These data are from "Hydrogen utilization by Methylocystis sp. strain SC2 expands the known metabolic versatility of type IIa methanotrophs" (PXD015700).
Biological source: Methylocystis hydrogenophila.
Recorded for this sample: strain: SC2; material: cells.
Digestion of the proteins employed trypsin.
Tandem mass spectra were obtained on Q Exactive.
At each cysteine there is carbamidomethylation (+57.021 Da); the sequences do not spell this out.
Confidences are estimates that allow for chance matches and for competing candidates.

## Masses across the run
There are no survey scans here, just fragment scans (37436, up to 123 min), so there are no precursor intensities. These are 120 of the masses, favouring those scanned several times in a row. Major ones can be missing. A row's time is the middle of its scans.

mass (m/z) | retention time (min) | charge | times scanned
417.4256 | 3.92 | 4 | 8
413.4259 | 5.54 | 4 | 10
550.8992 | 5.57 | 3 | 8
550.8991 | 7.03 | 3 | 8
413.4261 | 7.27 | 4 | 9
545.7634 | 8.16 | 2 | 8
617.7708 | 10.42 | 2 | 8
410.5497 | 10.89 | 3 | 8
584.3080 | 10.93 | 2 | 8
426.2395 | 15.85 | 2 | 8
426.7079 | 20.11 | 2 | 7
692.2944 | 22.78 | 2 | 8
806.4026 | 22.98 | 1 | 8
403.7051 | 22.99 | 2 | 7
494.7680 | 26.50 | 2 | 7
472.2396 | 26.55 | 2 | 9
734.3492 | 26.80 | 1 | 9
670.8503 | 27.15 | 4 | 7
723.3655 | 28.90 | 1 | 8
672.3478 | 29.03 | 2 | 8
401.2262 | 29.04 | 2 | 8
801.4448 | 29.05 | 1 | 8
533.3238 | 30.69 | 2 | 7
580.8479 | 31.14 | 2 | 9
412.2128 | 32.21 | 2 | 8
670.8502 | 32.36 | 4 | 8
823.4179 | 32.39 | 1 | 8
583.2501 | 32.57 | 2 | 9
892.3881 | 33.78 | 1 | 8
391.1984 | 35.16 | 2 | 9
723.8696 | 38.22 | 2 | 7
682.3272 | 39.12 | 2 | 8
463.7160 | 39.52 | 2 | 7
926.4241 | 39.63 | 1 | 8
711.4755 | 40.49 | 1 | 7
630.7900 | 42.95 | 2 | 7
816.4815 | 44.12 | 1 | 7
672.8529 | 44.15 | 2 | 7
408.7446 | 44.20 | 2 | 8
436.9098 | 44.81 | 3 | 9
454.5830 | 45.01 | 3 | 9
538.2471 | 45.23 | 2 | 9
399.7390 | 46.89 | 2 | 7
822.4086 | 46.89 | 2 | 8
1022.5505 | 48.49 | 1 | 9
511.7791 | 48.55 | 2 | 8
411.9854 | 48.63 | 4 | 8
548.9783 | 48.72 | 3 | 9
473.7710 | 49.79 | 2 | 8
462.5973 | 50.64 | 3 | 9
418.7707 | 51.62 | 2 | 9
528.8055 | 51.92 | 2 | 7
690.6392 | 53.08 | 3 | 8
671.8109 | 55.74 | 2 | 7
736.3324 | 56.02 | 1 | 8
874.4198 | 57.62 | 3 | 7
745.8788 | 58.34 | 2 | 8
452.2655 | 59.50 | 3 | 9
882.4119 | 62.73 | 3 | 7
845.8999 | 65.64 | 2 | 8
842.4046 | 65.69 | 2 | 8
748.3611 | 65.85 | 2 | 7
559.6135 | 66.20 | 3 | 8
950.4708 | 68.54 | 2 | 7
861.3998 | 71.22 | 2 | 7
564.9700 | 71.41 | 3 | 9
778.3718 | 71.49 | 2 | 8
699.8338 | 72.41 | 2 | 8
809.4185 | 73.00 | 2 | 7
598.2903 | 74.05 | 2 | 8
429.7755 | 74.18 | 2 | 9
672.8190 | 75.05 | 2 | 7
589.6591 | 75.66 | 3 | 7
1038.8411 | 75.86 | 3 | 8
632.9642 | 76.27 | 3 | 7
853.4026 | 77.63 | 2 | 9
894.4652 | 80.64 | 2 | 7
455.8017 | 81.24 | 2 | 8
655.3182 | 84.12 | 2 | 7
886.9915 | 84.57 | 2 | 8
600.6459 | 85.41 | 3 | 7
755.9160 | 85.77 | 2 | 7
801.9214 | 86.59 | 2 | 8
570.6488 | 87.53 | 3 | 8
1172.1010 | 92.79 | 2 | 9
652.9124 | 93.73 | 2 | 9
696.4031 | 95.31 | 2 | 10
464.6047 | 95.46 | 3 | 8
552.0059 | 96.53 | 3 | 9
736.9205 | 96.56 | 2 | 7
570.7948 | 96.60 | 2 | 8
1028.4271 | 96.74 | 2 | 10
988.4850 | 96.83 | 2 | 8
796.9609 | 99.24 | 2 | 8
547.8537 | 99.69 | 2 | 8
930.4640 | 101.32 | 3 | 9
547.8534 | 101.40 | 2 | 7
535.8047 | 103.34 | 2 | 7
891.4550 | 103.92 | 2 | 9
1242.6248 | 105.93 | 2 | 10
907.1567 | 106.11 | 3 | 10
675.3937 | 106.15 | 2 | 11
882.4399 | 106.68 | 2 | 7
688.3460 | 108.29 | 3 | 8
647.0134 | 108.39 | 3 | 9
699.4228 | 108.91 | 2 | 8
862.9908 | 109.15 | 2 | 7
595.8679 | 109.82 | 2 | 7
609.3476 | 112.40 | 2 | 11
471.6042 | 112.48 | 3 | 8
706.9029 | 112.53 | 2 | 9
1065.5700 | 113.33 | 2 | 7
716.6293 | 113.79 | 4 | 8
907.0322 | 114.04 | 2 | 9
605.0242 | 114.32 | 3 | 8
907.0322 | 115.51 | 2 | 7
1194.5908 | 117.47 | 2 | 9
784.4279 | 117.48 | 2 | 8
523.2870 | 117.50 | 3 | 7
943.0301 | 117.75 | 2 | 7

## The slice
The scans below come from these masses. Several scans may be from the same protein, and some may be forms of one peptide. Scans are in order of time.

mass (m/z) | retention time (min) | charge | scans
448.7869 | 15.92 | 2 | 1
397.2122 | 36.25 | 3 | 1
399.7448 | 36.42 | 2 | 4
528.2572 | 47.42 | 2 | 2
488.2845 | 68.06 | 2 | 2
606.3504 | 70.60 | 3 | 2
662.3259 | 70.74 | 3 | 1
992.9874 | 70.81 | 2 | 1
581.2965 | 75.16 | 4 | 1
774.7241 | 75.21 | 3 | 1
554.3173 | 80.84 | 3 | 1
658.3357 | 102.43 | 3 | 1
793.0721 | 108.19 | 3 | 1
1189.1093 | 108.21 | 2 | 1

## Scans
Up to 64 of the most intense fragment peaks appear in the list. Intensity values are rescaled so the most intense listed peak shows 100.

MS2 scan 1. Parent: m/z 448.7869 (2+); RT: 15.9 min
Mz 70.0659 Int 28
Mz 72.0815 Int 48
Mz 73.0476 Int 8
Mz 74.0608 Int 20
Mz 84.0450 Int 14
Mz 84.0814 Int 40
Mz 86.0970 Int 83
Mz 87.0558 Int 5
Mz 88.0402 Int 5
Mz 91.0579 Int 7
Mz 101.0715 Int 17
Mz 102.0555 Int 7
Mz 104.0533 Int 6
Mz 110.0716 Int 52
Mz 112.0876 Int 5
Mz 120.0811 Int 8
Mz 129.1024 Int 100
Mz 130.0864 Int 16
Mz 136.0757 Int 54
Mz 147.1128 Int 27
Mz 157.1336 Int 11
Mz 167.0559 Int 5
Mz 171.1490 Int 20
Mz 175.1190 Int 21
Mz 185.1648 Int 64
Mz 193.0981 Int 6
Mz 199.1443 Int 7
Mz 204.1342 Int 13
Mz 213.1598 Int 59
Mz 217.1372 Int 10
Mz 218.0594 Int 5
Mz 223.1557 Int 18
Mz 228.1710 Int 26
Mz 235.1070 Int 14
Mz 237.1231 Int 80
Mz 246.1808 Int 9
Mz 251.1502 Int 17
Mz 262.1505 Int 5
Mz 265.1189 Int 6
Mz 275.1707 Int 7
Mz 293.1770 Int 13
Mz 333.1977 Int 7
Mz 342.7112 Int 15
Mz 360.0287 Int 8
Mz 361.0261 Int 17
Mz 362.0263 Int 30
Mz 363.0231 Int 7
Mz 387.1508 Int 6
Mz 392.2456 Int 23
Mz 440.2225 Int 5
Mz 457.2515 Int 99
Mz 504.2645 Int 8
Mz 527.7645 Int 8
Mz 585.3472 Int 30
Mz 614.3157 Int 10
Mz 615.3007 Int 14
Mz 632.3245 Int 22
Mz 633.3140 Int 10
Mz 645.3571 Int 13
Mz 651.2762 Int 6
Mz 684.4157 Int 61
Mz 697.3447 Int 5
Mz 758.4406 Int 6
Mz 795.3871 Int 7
Fragment matches: {"imm. P": 70.0659, "imm. V": 72.0815, "imm. Q-NH3": 84.0450, "imm. K-NH3": 84.0814, "imm. L/I": 86.0970, "imm. Q": 101.0715, "imm. R-NH3": 112.0876, "y1": 175.1190, "a2": 185.1648, "b2": 213.1598, "y5(2+)": 293.1770, "y6(2+)": 342.7112, "y7(2+)": 392.2456, "y4-NH3": 440.2225, "y4": 457.2515, "y5": 585.3472, "y6": 684.4157}
Candidates:
#1 IVVKPGQR, secure
Source protein: mannose-1-phosphate guanylyltransferase (F7D13_09110, A0ABX6EJ66, Methylocystis rosea)

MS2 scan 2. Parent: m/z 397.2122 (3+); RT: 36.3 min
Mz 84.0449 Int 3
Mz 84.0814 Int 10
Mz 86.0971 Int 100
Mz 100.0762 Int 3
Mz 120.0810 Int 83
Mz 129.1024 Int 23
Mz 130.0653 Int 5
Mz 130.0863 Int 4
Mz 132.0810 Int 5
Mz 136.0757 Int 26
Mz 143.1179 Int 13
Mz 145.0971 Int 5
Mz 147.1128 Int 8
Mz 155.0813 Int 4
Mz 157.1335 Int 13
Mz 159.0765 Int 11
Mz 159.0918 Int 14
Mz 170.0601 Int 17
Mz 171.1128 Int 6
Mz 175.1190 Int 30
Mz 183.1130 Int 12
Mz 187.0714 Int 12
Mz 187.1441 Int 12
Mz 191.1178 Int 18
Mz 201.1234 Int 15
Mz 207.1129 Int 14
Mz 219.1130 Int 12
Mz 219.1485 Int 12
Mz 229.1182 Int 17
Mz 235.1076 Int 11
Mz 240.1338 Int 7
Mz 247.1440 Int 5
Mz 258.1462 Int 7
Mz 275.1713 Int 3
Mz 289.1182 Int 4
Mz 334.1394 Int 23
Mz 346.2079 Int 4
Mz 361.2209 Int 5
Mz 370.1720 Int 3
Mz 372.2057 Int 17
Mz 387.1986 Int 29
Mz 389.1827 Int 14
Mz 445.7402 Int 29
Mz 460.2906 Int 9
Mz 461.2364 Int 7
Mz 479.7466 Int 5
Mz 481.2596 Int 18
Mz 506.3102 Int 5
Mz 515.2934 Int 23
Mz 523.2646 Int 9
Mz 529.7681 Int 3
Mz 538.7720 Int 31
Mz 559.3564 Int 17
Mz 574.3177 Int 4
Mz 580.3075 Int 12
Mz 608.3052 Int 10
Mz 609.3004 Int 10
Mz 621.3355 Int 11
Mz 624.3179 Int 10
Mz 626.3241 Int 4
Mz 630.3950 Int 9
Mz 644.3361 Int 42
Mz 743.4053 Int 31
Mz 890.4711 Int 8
Fragment matches: {"imm. E-H2O": 84.0449, "imm. K-NH3": 84.0814, "imm. L/I": 86.0971, "imm. F": 120.0810, "internal DA-CO": 159.0765, "y1": 175.1190, "internal DA": 187.0714, "internal AF-CO": 191.1178, "a2": 201.1234, "internal AF": 219.1130, "internal FV-CO": 219.1485, "b2": 229.1182, "internal EK-H2O": 240.1338, "internal FV": 247.1440, "internal EK": 258.1462, "internal DAF": 334.1394, "y3-NH3": 370.1720, "y6(2+)": 372.2057, "y3": 387.1986, "y7(2+)": 445.7402, "y8(2+)": 481.2596, "y4": 515.2934, "y9-H2O(2+)": 529.7681, "y9(2+)": 538.7720, "y5-H2O": 626.3241, "y5": 644.3361, "y6": 743.4053, "y7": 890.4711}
Candidates:
#1 LDAFVEKPDR, secure
Source protein: mannose-1-phosphate guanylyltransferase (F7D13_09110, A0ABX6EJ66, Methylocystis rosea)

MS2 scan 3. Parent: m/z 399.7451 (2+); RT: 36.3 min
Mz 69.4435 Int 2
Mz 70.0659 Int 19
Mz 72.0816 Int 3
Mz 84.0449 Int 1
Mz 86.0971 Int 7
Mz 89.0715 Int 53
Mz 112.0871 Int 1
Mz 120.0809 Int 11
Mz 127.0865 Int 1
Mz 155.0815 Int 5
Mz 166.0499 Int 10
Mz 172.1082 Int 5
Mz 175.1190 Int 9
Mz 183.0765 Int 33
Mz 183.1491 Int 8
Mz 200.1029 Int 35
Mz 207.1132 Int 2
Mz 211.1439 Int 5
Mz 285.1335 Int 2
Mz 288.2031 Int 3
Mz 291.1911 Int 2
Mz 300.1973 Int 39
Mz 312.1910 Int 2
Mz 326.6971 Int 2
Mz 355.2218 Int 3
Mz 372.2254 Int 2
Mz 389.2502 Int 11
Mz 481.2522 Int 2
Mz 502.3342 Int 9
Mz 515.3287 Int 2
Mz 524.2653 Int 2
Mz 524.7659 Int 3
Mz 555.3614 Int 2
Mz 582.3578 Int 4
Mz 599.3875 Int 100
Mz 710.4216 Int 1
Fragment matches: -
Candidates: no peptide assigned

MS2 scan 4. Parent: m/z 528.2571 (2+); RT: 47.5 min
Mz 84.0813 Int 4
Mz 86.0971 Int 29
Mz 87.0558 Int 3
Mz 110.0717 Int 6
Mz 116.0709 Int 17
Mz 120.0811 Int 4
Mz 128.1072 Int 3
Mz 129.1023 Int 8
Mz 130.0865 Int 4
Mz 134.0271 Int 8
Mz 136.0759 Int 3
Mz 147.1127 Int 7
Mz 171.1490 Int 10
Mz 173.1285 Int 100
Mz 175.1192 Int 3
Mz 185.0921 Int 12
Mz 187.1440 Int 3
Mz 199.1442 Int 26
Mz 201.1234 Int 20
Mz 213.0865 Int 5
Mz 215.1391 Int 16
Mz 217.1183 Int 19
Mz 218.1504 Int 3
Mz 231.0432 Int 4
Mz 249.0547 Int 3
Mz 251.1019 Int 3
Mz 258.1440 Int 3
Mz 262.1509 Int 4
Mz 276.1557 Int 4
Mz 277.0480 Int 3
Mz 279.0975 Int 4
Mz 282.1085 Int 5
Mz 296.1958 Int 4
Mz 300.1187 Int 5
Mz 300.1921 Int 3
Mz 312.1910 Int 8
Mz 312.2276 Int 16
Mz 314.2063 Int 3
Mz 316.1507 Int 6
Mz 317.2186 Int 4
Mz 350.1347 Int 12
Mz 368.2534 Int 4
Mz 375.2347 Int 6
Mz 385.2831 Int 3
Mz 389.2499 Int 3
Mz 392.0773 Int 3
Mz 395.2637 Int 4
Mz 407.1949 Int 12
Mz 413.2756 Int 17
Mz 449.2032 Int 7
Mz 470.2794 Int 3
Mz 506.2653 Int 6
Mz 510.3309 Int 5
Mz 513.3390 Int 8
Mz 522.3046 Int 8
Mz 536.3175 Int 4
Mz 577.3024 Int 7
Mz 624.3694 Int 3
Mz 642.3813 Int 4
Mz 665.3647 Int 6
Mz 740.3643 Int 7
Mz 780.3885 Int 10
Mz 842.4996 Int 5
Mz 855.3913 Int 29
Fragment matches: {"imm. K-NH3": 84.0813, "imm. L/I": 86.0971, "y1-H2O": 129.1023, "y1-NH3": 130.0865, "imm. Y": 136.0759, "y1": 147.1127, "a2": 173.1285, "b2": 201.1234, "internal DY-CO": 251.1019, "y2-H2O": 258.1440, "y2": 276.1557, "internal DY": 279.0975, "b3": 316.1507, "internal DYA": 350.1347, "y3": 407.1949, "internal DYAV": 449.2032, "y4": 506.2653, "y5": 577.3024, "y6": 740.3643, "y7": 855.3913}
Candidates:
#1 SIDYAVMEK, secure
Source protein: mannose-1-phosphate guanylyltransferase (F7D13_09110, A0ABX6EJ66, Methylocystis rosea)

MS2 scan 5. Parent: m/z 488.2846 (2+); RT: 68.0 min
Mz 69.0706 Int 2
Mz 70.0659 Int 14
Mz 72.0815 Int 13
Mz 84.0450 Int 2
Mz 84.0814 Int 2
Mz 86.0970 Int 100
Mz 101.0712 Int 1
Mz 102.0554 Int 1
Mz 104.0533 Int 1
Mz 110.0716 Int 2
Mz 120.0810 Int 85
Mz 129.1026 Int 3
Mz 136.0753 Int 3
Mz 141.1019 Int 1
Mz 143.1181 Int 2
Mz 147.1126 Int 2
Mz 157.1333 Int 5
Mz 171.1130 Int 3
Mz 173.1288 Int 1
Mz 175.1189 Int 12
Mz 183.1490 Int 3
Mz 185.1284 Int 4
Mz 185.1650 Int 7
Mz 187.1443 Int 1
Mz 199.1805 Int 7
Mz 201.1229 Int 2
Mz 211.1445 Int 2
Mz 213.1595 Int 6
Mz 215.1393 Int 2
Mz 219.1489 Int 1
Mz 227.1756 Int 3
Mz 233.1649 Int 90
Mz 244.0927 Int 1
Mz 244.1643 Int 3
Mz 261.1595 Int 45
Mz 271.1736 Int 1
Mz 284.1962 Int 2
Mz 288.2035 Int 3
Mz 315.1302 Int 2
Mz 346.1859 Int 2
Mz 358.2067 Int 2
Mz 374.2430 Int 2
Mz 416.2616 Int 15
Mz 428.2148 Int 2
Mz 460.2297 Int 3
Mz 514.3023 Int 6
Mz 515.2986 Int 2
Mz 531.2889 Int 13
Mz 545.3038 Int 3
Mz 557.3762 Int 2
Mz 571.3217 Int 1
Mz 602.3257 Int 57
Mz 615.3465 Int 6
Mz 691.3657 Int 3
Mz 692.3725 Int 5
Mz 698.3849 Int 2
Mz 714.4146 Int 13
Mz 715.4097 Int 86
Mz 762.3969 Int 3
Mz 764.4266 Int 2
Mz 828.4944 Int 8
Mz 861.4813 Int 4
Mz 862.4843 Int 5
Fragment matches: {"imm. Q-NH3": 84.0450, "imm. L/I": 86.0970, "imm. Q": 101.0712, "imm. F": 120.0810, "internal IA-CO": 157.1333, "y1": 175.1189, "internal IA": 185.1284, "internal LI-CO": 199.1805, "internal LI": 227.1756, "a2": 233.1649, "internal DQ": 244.0927, "b2": 261.1595, "y2-NH3": 271.1736, "y2": 288.2035, "internal ADQ": 315.1302, "y6(2+)": 358.2067, "b3": 374.2430, "y3": 416.2616, "internal IADQ": 428.2148, "y4": 531.2889, "y5": 602.3257, "y6-NH3": 698.3849, "y6": 715.4097, "y7": 828.4944}
Candidates:
#1 FLIADQLR, secure
Source protein: a variant or close relative of mannose-1-phosphate guanylyltransferase (F7D13_09110, A0ABX6EJ66, Methylocystis rosea)

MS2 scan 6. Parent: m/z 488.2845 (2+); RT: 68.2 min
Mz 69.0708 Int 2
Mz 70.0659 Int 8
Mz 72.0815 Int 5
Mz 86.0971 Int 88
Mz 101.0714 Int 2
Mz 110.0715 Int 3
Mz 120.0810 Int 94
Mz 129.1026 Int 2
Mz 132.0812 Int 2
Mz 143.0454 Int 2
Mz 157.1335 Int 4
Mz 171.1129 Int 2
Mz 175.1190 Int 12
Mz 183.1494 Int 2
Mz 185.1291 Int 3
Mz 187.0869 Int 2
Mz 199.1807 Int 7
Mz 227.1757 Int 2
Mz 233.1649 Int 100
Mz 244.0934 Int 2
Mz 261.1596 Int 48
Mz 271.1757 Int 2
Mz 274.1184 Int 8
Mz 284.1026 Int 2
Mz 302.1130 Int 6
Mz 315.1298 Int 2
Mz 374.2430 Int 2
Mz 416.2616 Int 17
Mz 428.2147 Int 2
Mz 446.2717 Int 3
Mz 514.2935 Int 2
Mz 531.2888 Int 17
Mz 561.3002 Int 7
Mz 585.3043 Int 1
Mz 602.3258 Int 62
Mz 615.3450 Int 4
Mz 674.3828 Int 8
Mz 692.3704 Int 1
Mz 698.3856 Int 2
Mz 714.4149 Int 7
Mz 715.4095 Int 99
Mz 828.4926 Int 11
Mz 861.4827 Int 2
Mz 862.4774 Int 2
The same precursor as scan 5 and at about the same time. Recurring here: that scan's b2, b3, y1, y3, y4, y5, y6 and y7.
Fragment matches: {"imm. L/I": 86.0971, "imm. Q": 101.0714, "imm. F": 120.0810, "internal IA-CO": 157.1335, "y1": 175.1190, "internal IA": 185.1291, "internal LI-CO": 199.1807, "internal LI": 227.1757, "a2": 233.1649, "internal DQ": 244.0934, "b2": 261.1596, "y2-NH3": 271.1757, "internal ADQ": 315.1298, "b3": 374.2430, "y3": 416.2616, "internal IADQ": 428.2147, "y4": 531.2888, "y5-NH3": 585.3043, "y5": 602.3258, "y6-NH3": 698.3856, "y6": 715.4095, "y7": 828.4926}
Candidates:
#1 FLIADQLR, secure
Source protein: a variant or close relative of mannose-1-phosphate guanylyltransferase (F7D13_09110, A0ABX6EJ66, Methylocystis rosea)

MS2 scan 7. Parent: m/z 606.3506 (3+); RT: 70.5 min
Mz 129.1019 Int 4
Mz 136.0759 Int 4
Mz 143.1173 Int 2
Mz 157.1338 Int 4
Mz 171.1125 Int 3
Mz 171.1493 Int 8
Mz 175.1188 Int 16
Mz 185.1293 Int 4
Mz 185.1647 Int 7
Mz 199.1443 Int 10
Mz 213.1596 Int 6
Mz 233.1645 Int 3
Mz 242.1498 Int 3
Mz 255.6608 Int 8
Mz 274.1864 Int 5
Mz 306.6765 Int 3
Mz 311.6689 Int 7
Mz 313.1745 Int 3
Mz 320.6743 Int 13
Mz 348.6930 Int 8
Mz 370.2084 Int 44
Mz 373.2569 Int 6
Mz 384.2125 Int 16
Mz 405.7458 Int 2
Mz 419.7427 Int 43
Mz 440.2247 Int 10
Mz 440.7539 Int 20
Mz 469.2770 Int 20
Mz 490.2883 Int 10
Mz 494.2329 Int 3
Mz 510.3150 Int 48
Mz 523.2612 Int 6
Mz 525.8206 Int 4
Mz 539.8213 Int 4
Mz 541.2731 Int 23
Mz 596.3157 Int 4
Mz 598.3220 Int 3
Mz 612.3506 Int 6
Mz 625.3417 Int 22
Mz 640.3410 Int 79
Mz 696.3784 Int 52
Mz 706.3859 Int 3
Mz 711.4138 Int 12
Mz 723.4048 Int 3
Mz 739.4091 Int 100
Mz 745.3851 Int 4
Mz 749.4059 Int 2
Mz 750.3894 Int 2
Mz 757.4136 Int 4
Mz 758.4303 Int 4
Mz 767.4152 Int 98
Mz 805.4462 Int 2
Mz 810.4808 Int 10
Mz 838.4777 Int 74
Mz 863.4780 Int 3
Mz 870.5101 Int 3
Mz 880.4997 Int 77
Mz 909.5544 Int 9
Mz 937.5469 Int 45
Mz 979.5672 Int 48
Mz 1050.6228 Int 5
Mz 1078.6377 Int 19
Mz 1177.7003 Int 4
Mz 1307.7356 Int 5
Fragment matches: {"internal LA-CO": 157.1338, "internal VV-CO": 171.1493, "y1": 175.1188, "internal LA": 185.1293, "internal VL-CO": 185.1647, "internal VV": 199.1443, "internal VL": 213.1596, "y4(2+)": 255.6608, "y2": 274.1864, "b6-H2O(2+)": 311.6689, "y5(2+)": 313.1745, "b6(2+)": 320.6743, "y6(2+)": 348.6930, "b7(2+)": 370.2084, "y3": 373.2569, "y7(2+)": 384.2125, "b8(2+)": 419.7427, "b4": 440.2247, "y8(2+)": 440.7539, "b9(2+)": 469.2770, "y9(2+)": 490.2883, "y4": 510.3150, "b5-H2O": 523.2612, "b10(2+)": 525.8206, "y10(2+)": 539.8213, "b5": 541.2731, "a6": 612.3506, "y5": 625.3417, "b6": 640.3410, "y6": 696.3784, "a7": 711.4138, "b7": 739.4091, "y7-H2O": 749.4059, "y7-NH3": 750.3894, "y7": 767.4152, "a8": 810.4808, "b8": 838.4777, "y8-NH3": 863.4780, "y8": 880.4997, "a9": 909.5544, "b9": 937.5469, "y9": 979.5672, "b10": 1050.6228, "y10": 1078.6377, "y11": 1177.7003, "b13": 1307.7356}
Candidates:
#1 RAPDTVVVVLAADHVVR, secure
Source protein: a variant or close relative of mannose-1-phosphate guanylyltransferase (F7D13_09110, A0ABX6EJ66, Methylocystis rosea)

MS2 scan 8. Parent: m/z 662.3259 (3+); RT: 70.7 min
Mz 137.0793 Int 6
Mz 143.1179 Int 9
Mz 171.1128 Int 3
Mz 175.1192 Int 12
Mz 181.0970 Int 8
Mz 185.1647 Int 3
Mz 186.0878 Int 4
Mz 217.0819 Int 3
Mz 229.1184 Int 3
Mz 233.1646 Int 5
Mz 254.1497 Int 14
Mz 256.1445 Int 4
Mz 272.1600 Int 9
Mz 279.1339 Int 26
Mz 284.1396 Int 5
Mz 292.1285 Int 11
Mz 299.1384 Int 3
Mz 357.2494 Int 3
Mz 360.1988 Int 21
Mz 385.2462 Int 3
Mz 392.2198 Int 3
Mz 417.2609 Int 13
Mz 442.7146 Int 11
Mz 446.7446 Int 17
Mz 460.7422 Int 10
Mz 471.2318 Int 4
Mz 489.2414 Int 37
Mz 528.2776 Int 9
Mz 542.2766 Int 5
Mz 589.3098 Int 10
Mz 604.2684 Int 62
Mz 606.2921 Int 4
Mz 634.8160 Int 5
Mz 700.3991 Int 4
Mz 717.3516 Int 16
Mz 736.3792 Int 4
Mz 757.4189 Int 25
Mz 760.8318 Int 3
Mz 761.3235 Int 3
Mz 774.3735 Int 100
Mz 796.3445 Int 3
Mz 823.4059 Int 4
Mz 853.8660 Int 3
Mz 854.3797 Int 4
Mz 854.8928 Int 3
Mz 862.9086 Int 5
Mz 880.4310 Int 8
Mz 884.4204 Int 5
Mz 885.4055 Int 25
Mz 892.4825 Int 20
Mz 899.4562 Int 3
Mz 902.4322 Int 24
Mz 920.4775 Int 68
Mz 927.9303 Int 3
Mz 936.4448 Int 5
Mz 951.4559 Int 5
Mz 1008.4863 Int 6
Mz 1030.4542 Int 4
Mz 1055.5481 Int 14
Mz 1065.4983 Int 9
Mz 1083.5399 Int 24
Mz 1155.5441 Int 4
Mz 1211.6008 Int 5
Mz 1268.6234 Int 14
Fragment matches: {"internal GI-CO": 143.1179, "internal GI": 171.1128, "y1": 175.1192, "internal QG": 186.0878, "internal ID": 229.1184, "a2": 233.1646, "internal PW-CO": 256.1445, "internal PW": 284.1396, "internal YQ": 292.1285, "y3": 360.1988, "b3": 417.2609, "y8-H2O(2+)": 442.7146, "b7(2+)": 460.7422, "y4-H2O": 471.2318, "y4": 489.2414, "b8(2+)": 542.2766, "y5": 604.2684, "b10(2+)": 634.8160, "b5": 700.3991, "y6": 717.3516, "b6": 757.4189, "y7": 774.3735, "y14(2+)": 862.9086, "y8-H2O": 884.4204, "y8-NH3": 885.4055, "a7": 892.4825, "y8": 902.4322, "b7": 920.4775, "y15-NH3(2+)": 927.9303, "y15(2+)": 936.4448, "a8": 1055.5481, "y9": 1065.4983, "b8": 1083.5399, "b9": 1211.6008, "b10": 1268.6234}
Candidates:
#1 IFRPWGYYQGIDEGQR, secure
Source protein: mannose-1-phosphate guanylyltransferase (F7D13_09110, A0ABX6EJ66, Methylocystis rosea)

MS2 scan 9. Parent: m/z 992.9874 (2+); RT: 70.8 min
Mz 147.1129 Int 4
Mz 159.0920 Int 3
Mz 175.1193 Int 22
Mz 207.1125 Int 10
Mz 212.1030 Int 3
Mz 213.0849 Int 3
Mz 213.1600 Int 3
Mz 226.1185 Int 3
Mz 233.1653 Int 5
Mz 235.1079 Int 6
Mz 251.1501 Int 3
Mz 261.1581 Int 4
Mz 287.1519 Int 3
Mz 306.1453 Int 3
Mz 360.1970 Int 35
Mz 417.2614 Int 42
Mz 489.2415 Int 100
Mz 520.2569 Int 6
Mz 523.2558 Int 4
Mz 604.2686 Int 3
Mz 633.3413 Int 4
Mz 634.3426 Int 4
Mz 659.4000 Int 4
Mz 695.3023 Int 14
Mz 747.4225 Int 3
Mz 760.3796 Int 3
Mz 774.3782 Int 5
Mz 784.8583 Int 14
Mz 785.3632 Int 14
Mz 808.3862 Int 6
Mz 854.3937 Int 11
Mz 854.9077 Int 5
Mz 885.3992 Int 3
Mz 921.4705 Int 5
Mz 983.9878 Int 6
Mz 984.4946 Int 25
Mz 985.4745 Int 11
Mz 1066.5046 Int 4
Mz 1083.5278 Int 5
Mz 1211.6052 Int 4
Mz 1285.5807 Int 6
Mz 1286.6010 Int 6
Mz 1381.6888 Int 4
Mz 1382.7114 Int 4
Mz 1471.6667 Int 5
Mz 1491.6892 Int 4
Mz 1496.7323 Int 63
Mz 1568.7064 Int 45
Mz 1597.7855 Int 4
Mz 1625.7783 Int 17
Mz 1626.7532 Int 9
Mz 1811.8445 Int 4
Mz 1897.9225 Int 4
Same neutral mass as scan 8, in a different charge state and at about the same time. Shared peaks include scan 8's b3, b8, b9, y1, y3, y4, y5 and y7.
Fragment matches: {"imm. W": 159.0920, "y1": 175.1193, "a2": 233.1653, "b2": 261.1581, "y3": 360.1970, "b3": 417.2614, "y4": 489.2415, "y5": 604.2686, "y7": 774.3782, "y13(2+)": 784.8583, "y13(2+)+i": 785.3632, "y14-NH3(2+)": 854.3937, "y8-NH3": 885.3992, "parent-H2O(2+)": 983.9878, "b8-NH3": 1066.5046, "b8": 1083.5278, "b9": 1211.6052, "y11": 1285.5807, "b11": 1381.6888, "y12": 1471.6667, "b12": 1496.7323, "y13": 1568.7064, "a13": 1597.7855, "b13": 1625.7783}
Candidates:
#1 IFRPWGYYQGIDEGQR, secure
Source protein: mannose-1-phosphate guanylyltransferase (F7D13_09110, A0ABX6EJ66, Methylocystis rosea)

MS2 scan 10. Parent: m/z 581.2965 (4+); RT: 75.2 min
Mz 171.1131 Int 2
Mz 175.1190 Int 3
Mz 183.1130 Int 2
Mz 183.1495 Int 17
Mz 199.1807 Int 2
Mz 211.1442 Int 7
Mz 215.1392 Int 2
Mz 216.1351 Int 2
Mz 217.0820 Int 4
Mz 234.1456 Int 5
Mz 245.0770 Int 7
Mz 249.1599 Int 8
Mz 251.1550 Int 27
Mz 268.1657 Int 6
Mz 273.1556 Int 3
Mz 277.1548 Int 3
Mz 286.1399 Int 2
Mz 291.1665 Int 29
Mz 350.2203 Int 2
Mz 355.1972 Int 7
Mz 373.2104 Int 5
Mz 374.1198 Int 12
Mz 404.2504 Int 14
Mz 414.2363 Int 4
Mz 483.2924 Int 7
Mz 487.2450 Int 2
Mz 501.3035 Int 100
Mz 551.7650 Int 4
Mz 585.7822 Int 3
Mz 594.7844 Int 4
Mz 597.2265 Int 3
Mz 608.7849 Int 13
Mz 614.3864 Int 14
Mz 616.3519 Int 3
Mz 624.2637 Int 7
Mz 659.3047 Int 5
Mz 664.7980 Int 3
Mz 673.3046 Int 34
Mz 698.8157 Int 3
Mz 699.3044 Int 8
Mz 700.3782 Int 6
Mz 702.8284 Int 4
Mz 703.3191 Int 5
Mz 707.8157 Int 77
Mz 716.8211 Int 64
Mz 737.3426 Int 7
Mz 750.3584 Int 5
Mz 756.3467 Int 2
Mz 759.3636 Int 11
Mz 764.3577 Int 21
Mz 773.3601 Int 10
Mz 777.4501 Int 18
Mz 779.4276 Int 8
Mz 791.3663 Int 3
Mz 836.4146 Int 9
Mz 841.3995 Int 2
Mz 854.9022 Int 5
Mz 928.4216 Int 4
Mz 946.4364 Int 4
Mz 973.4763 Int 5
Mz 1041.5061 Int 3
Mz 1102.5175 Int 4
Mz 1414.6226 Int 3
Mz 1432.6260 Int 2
Fragment matches: {"internal IG": 171.1131, "internal LP-CO": 183.1495, "internal LP": 211.1442, "y2-H2O": 216.1351, "a2": 217.0820, "y2": 234.1456, "b2": 245.0770, "internal IY-CO": 249.1599, "y5(2+)": 251.1550, "internal PIG": 268.1657, "y3-H2O": 273.1556, "internal IY": 277.1548, "y3": 291.1665, "internal HLV": 350.2203, "internal PIGS": 355.1972, "b3": 374.1198, "y4": 404.2504, "y5-H2O": 483.2924, "b8(2+)": 487.2450, "y5": 501.3035, "b9(2+)": 551.7650, "b10(2+)": 608.7849, "y6": 614.3864, "b5": 624.2637, "b11-NH3(2+)": 664.7980, "b11(2+)": 673.3046, "b12-H2O(2+)": 707.8157, "b12(2+)": 716.8211, "b6": 737.3426, "b13-H2O(2+)": 764.3577, "b13(2+)": 773.3601, "y7": 777.4501, "b7": 836.4146, "b14(2+)": 854.9022, "b8": 973.4763, "b9": 1102.5175, "b12-H2O": 1414.6226, "b12": 1432.6260}
Candidates:
#1 DEEIHLVHENESIYLPIGSK, secure
Source protein: mannose-1-phosphate guanylyltransferase (F7D13_09110, A0ABX6EJ66, Methylocystis rosea)

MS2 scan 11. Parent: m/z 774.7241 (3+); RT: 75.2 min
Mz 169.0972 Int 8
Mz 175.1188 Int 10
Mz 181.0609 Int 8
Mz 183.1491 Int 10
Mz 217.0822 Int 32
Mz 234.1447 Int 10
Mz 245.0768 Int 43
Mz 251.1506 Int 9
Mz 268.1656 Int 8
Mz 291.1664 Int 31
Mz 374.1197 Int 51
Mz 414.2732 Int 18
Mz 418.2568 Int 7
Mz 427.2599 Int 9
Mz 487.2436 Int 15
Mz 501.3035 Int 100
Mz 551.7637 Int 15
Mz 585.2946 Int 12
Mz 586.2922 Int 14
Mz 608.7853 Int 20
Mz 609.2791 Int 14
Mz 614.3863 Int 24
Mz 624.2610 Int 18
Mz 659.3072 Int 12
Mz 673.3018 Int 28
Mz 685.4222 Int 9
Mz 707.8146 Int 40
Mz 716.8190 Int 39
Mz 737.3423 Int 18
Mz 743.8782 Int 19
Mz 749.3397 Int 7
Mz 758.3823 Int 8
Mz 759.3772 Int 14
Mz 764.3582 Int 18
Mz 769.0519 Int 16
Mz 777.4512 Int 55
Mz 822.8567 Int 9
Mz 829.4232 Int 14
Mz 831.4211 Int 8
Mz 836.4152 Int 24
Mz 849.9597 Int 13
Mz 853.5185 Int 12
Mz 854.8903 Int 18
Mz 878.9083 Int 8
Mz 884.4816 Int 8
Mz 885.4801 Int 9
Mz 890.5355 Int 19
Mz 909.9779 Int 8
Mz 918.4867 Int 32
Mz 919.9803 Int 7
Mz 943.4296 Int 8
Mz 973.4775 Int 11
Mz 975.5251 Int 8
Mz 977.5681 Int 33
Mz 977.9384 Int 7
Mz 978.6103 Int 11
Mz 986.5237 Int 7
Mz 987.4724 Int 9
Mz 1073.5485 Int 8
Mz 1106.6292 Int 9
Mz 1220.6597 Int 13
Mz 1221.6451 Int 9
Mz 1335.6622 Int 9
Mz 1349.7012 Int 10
Same neutral mass as scan 10, at another charge and at about the same time. Shared peaks include scan 10's b12(2+), b14(2+), y2, y3, y5, y5(2+), y6 and y7.
Fragment matches: {"a2": 217.0822, "y2": 234.1447, "b2": 245.0768, "y5(2+)": 251.1506, "internal PIG": 268.1656, "y3": 291.1664, "b3": 374.1197, "b8(2+)": 487.2436, "y5": 501.3035, "b9(2+)": 551.7637, "b10(2+)": 608.7853, "y6": 614.3863, "b5": 624.2610, "b11(2+)": 673.3018, "b12-H2O(2+)": 707.8146, "b12(2+)": 716.8190, "b6": 737.3423, "y13(2+)": 743.8782, "b13-H2O(2+)": 764.3582, "parent-NH3(3+)": 769.0519, "y7": 777.4512, "b7": 836.4152, "y15(2+)": 849.9597, "b14(2+)": 854.8903, "y8": 890.5355, "y16-NH3(2+)": 909.9779, "y16(2+)": 918.4867, "b8": 973.4775, "y9": 977.5681, "y10": 1106.6292, "y11": 1220.6597, "y12": 1349.7012}
Candidates:
#1 DEEIHLVHENESIYLPIGSK, secure
Source protein: mannose-1-phosphate guanylyltransferase (F7D13_09110, A0ABX6EJ66, Methylocystis rosea)

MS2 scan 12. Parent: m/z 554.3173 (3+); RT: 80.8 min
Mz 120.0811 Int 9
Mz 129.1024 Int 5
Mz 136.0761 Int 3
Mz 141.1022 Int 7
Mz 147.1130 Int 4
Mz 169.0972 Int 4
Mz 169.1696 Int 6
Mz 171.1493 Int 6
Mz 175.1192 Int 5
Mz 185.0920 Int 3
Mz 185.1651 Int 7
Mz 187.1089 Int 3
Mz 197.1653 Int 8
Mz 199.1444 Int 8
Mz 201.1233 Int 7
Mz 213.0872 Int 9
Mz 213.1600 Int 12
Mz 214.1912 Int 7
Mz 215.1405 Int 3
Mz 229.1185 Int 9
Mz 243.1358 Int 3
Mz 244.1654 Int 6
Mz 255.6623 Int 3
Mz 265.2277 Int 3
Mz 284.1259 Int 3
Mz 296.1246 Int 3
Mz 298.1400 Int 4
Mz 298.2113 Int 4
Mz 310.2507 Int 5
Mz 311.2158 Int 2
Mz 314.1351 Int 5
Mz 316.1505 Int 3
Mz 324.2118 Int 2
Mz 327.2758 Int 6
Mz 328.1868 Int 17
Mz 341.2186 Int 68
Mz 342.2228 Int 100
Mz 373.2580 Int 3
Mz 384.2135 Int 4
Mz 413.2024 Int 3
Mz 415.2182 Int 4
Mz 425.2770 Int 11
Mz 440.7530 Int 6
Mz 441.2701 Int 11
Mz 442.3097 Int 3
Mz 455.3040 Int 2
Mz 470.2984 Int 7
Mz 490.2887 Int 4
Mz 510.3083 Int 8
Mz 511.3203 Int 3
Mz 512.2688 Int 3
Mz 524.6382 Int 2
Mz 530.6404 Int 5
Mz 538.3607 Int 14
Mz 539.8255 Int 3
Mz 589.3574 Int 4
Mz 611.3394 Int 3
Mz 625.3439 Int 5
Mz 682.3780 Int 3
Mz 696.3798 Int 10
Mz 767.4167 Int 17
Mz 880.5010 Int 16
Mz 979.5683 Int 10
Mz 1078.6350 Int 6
Against scan 7, the neutral mass is about 156.10 Da lighter. Shared peaks include scan 7's y7, y7(2+), y8, y8(2+), y9, y9(2+), y10 and y10(2+). Moved by the same mass: that scan's b4 to 284.1259 (b3 here), b8 to 682.3780 (b7 here).
Fragment matches: {"a2": 141.1022, "b2": 169.0972, "y1": 175.1192, "y4(2+)": 255.6623, "b3": 284.1259, "internal PDT-H2O": 296.1246, "internal DTV-H2O": 298.1400, "internal VVV": 298.2113, "internal PDT": 314.1351, "internal DTV": 316.1505, "y3": 373.2580, "y7(2+)": 384.2135, "internal PDTV": 413.2024, "internal DTVV": 415.2182, "y8(2+)": 440.7530, "y9(2+)": 490.2887, "y4": 510.3083, "internal PDTVV": 512.2688, "y15(3+)": 530.6404, "y10(2+)": 539.8255, "y11(2+)": 589.3574, "internal PDTVVV": 611.3394, "y5": 625.3439, "b7": 682.3780, "y6": 696.3798, "y7": 767.4167, "y8": 880.5010, "y9": 979.5683, "y10": 1078.6350}
Candidates:
#1 APDTVVVVLAADHVVR, secure
Source protein: a variant or close relative of mannose-1-phosphate guanylyltransferase (F7D13_09110, A0ABX6EJ66, Methylocystis rosea)

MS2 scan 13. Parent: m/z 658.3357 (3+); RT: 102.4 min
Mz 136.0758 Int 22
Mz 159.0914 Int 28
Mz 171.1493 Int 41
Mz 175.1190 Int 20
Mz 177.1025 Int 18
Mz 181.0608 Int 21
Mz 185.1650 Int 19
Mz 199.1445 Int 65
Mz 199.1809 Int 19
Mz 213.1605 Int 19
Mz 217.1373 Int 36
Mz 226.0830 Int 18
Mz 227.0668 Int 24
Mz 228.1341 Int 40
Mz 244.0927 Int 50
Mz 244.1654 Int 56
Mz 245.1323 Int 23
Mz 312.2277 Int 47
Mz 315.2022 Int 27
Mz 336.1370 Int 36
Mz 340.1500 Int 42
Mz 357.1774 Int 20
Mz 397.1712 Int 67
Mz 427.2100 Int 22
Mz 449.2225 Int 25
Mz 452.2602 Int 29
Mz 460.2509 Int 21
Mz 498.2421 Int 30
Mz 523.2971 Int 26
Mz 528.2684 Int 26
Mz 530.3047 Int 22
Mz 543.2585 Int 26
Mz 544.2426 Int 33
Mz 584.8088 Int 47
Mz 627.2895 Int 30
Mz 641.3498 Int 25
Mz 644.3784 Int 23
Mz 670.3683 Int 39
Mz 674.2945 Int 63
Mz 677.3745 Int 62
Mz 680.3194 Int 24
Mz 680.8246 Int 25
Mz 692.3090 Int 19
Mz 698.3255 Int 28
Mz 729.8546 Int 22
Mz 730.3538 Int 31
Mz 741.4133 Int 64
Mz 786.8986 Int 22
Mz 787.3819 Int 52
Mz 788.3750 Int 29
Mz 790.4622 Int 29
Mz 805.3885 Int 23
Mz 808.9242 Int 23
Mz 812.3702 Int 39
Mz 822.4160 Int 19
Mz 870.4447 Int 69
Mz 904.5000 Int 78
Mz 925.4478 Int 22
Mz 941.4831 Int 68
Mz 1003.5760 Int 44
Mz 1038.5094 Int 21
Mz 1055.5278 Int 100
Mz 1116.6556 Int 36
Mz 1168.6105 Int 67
Fragment matches: {"internal MI-CO": 217.1373, "b2-H2O": 226.0830, "b2-NH3": 227.0668, "internal LN": 228.1341, "b2": 244.0927, "y2": 244.1654, "internal MI": 245.1323, "y3": 315.2022, "internal GFM": 336.1370, "b3-NH3": 340.1500, "b3": 357.1774, "b4-NH3": 397.1712, "y8-NH3(2+)": 427.2100, "internal LGFM": 449.2225, "y4": 452.2602, "y5": 523.2971, "y10(2+)": 528.2684, "b5-H2O": 543.2585, "b5-NH3": 544.2426, "y11(2+)": 584.8088, "y12(2+)": 641.3498, "y6": 670.3683, "b6-H2O": 674.2945, "b6": 692.3090, "y7": 741.4133, "b7-H2O": 787.3819, "b7-NH3": 788.3750, "b7": 805.3885, "y15(2+)": 808.9242, "y8": 870.4447, "y9": 941.4831, "y10-NH3": 1038.5094, "y10": 1055.5278, "y11": 1168.6105}
Candidates:
#1 QDLGFMILNAEAFAHAPK, secure
Source protein: mannose-1-phosphate guanylyltransferase (F7D13_09110, A0ABX6EJ66, Methylocystis rosea)
Likely also present: VVLVNIFAGINR, charge 2, m/z 657.90; its peaks: y1 175.1190, b2 199.1445, b3 312.2277, y5 530.3047, y6 677.3745, y7 790.4622, y8 904.5000, y10 1116.6556

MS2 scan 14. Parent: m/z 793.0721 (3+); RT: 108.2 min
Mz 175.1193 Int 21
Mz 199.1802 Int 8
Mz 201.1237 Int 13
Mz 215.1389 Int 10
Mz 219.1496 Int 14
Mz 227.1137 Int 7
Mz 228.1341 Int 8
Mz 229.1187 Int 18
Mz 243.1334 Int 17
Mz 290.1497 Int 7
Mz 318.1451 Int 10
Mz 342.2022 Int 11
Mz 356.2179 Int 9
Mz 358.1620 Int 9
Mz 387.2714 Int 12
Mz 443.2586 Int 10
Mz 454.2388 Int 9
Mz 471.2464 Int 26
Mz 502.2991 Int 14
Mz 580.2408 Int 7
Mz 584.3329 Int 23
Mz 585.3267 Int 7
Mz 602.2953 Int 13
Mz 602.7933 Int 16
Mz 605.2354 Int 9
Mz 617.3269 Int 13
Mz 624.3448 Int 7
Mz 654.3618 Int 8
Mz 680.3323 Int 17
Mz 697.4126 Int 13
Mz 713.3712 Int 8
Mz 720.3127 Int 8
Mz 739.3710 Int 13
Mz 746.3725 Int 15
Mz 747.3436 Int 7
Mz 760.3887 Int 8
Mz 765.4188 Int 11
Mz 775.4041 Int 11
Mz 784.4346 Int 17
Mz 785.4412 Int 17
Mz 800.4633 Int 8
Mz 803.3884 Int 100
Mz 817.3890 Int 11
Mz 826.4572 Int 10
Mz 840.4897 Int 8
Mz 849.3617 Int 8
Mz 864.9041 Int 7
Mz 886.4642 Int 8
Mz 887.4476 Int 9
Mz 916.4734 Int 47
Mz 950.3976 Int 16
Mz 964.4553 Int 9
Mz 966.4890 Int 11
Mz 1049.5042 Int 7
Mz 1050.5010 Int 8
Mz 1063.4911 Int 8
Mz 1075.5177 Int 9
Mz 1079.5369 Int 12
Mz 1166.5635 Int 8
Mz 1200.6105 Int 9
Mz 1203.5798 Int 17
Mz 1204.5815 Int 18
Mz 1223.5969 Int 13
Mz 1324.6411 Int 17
Fragment matches: {"y1": 175.1193, "a2": 201.1237, "internal LE-CO": 215.1389, "internal VQ": 228.1341, "b2": 229.1187, "internal LE": 243.1334, "b3": 342.2022, "internal LEL": 356.2179, "internal DLE": 358.1620, "y3": 387.2714, "b4": 471.2464, "y4": 502.2991, "b5": 584.3329, "y5": 617.3269, "b6": 697.4126, "y6": 746.3725, "y7": 803.3884, "b7": 826.4572, "y8": 916.4734, "y9": 1079.5369, "y10": 1166.5635, "y11": 1223.5969, "y12": 1324.6411}
Candidates:
#1 IDLELIEVQTGSYLGEDDIVR, secure
Source protein: mannose-1-phosphate guanylyltransferase (F7D13_09110, A0ABX6EJ66, Methylocystis rosea)

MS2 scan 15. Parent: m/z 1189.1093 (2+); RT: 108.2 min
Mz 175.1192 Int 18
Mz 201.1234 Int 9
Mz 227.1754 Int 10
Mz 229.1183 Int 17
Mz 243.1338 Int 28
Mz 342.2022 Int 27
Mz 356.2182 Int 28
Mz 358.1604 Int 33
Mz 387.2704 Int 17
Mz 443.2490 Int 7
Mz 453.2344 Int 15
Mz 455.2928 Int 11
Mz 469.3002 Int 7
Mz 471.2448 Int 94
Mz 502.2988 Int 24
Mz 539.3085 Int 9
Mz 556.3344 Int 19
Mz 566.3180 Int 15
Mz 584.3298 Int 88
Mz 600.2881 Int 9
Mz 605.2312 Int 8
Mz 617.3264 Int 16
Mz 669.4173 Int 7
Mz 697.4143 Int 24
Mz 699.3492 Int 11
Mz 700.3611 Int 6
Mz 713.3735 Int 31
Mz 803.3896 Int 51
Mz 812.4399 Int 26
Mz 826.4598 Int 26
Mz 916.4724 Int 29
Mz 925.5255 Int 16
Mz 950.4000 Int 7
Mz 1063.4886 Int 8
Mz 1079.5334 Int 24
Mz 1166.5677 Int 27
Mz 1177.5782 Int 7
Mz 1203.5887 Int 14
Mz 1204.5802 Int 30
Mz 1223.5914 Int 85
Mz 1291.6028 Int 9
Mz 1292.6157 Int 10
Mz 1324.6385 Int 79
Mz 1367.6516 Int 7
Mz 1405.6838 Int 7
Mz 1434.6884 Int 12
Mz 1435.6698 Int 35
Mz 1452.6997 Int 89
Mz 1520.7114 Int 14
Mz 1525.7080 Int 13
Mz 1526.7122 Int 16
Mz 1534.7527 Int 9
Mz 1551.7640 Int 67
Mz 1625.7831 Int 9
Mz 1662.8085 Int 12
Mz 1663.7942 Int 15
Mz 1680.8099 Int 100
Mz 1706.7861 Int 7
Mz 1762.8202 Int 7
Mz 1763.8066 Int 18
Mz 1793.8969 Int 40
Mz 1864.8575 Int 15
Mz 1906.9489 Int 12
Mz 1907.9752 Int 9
Same neutral mass as scan 14, at another charge and at about the same time. The peaks in common include scan 14's y4, y5, y7, y8, y9, y10, y11 and y12.
Fragment matches: {"y1": 175.1192, "a2": 201.1234, "internal LI": 227.1754, "b2": 229.1183, "internal LE": 243.1338, "b3": 342.2022, "internal LEL": 356.2182, "internal DLE": 358.1604, "y3": 387.2704, "a4": 443.2490, "b4-H2O": 453.2344, "internal LELI": 469.3002, "b4": 471.2448, "y4": 502.2988, "a5": 556.3344, "b5-H2O": 566.3180, "b5": 584.3298, "y5": 617.3264, "a6": 669.4173, "b6": 697.4143, "y7": 803.3896, "b7": 826.4598, "y8": 916.4724, "b8": 925.5255, "y9": 1079.5334, "y10": 1166.5677, "y11": 1223.5914, "y12": 1324.6385, "y13-H2O": 1434.6884, "y13-NH3": 1435.6698, "y13": 1452.6997, "y14-NH3": 1534.7527, "y14": 1551.7640, "y15-H2O": 1662.8085, "y15-NH3": 1663.7942, "y15": 1680.8099, "y16": 1793.8969}
Candidates:
#1 IDLELIEVQTGSYLGEDDIVR, secure
Source protein: mannose-1-phosphate guanylyltransferase (F7D13_09110, A0ABX6EJ66, Methylocystis rosea)

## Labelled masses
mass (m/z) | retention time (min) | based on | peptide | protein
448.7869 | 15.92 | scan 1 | IVVKPGQR | mannose-1-phosphate guanylyltransferase (A0ABX6EJ66)
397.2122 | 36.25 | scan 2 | LDAFVEKPDR | mannose-1-phosphate guanylyltransferase (A0ABX6EJ66)
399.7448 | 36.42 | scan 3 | unassigned | -
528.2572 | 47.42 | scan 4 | SIDYAVMEK | mannose-1-phosphate guanylyltransferase (A0ABX6EJ66)
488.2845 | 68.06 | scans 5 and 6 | FLIADQLR | a variant or close relative of mannose-1-phosphate guanylyltransferase (A0ABX6EJ66)
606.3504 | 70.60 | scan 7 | RAPDTVVVVLAADHVVR | a variant or close relative of mannose-1-phosphate guanylyltransferase (A0ABX6EJ66)
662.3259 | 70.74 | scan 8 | IFRPWGYYQGIDEGQR | mannose-1-phosphate guanylyltransferase (A0ABX6EJ66)
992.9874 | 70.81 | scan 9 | IFRPWGYYQGIDEGQR | mannose-1-phosphate guanylyltransferase (A0ABX6EJ66)
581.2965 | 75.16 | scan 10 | DEEIHLVHENESIYLPIGSK | mannose-1-phosphate guanylyltransferase (A0ABX6EJ66)
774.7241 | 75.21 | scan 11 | DEEIHLVHENESIYLPIGSK | mannose-1-phosphate guanylyltransferase (A0ABX6EJ66)
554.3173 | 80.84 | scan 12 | APDTVVVVLAADHVVR | a variant or close relative of mannose-1-phosphate guanylyltransferase (A0ABX6EJ66)
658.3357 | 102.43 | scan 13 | QDLGFMILNAEAFAHAPK | mannose-1-phosphate guanylyltransferase (A0ABX6EJ66)
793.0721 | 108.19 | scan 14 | IDLELIEVQTGSYLGEDDIVR | mannose-1-phosphate guanylyltransferase (A0ABX6EJ66)
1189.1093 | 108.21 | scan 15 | IDLELIEVQTGSYLGEDDIVR | mannose-1-phosphate guanylyltransferase (A0ABX6EJ66)

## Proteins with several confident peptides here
- Scans 1, 2, 4, 5, 6, 7, 8, 9, 10, 11, 12, 13, 14 and 15: 10 peptides of mannose-1-phosphate guanylyltransferase (F7D13_09110, A0ABX6EJ66, Methylocystis rosea) or of its close relatives.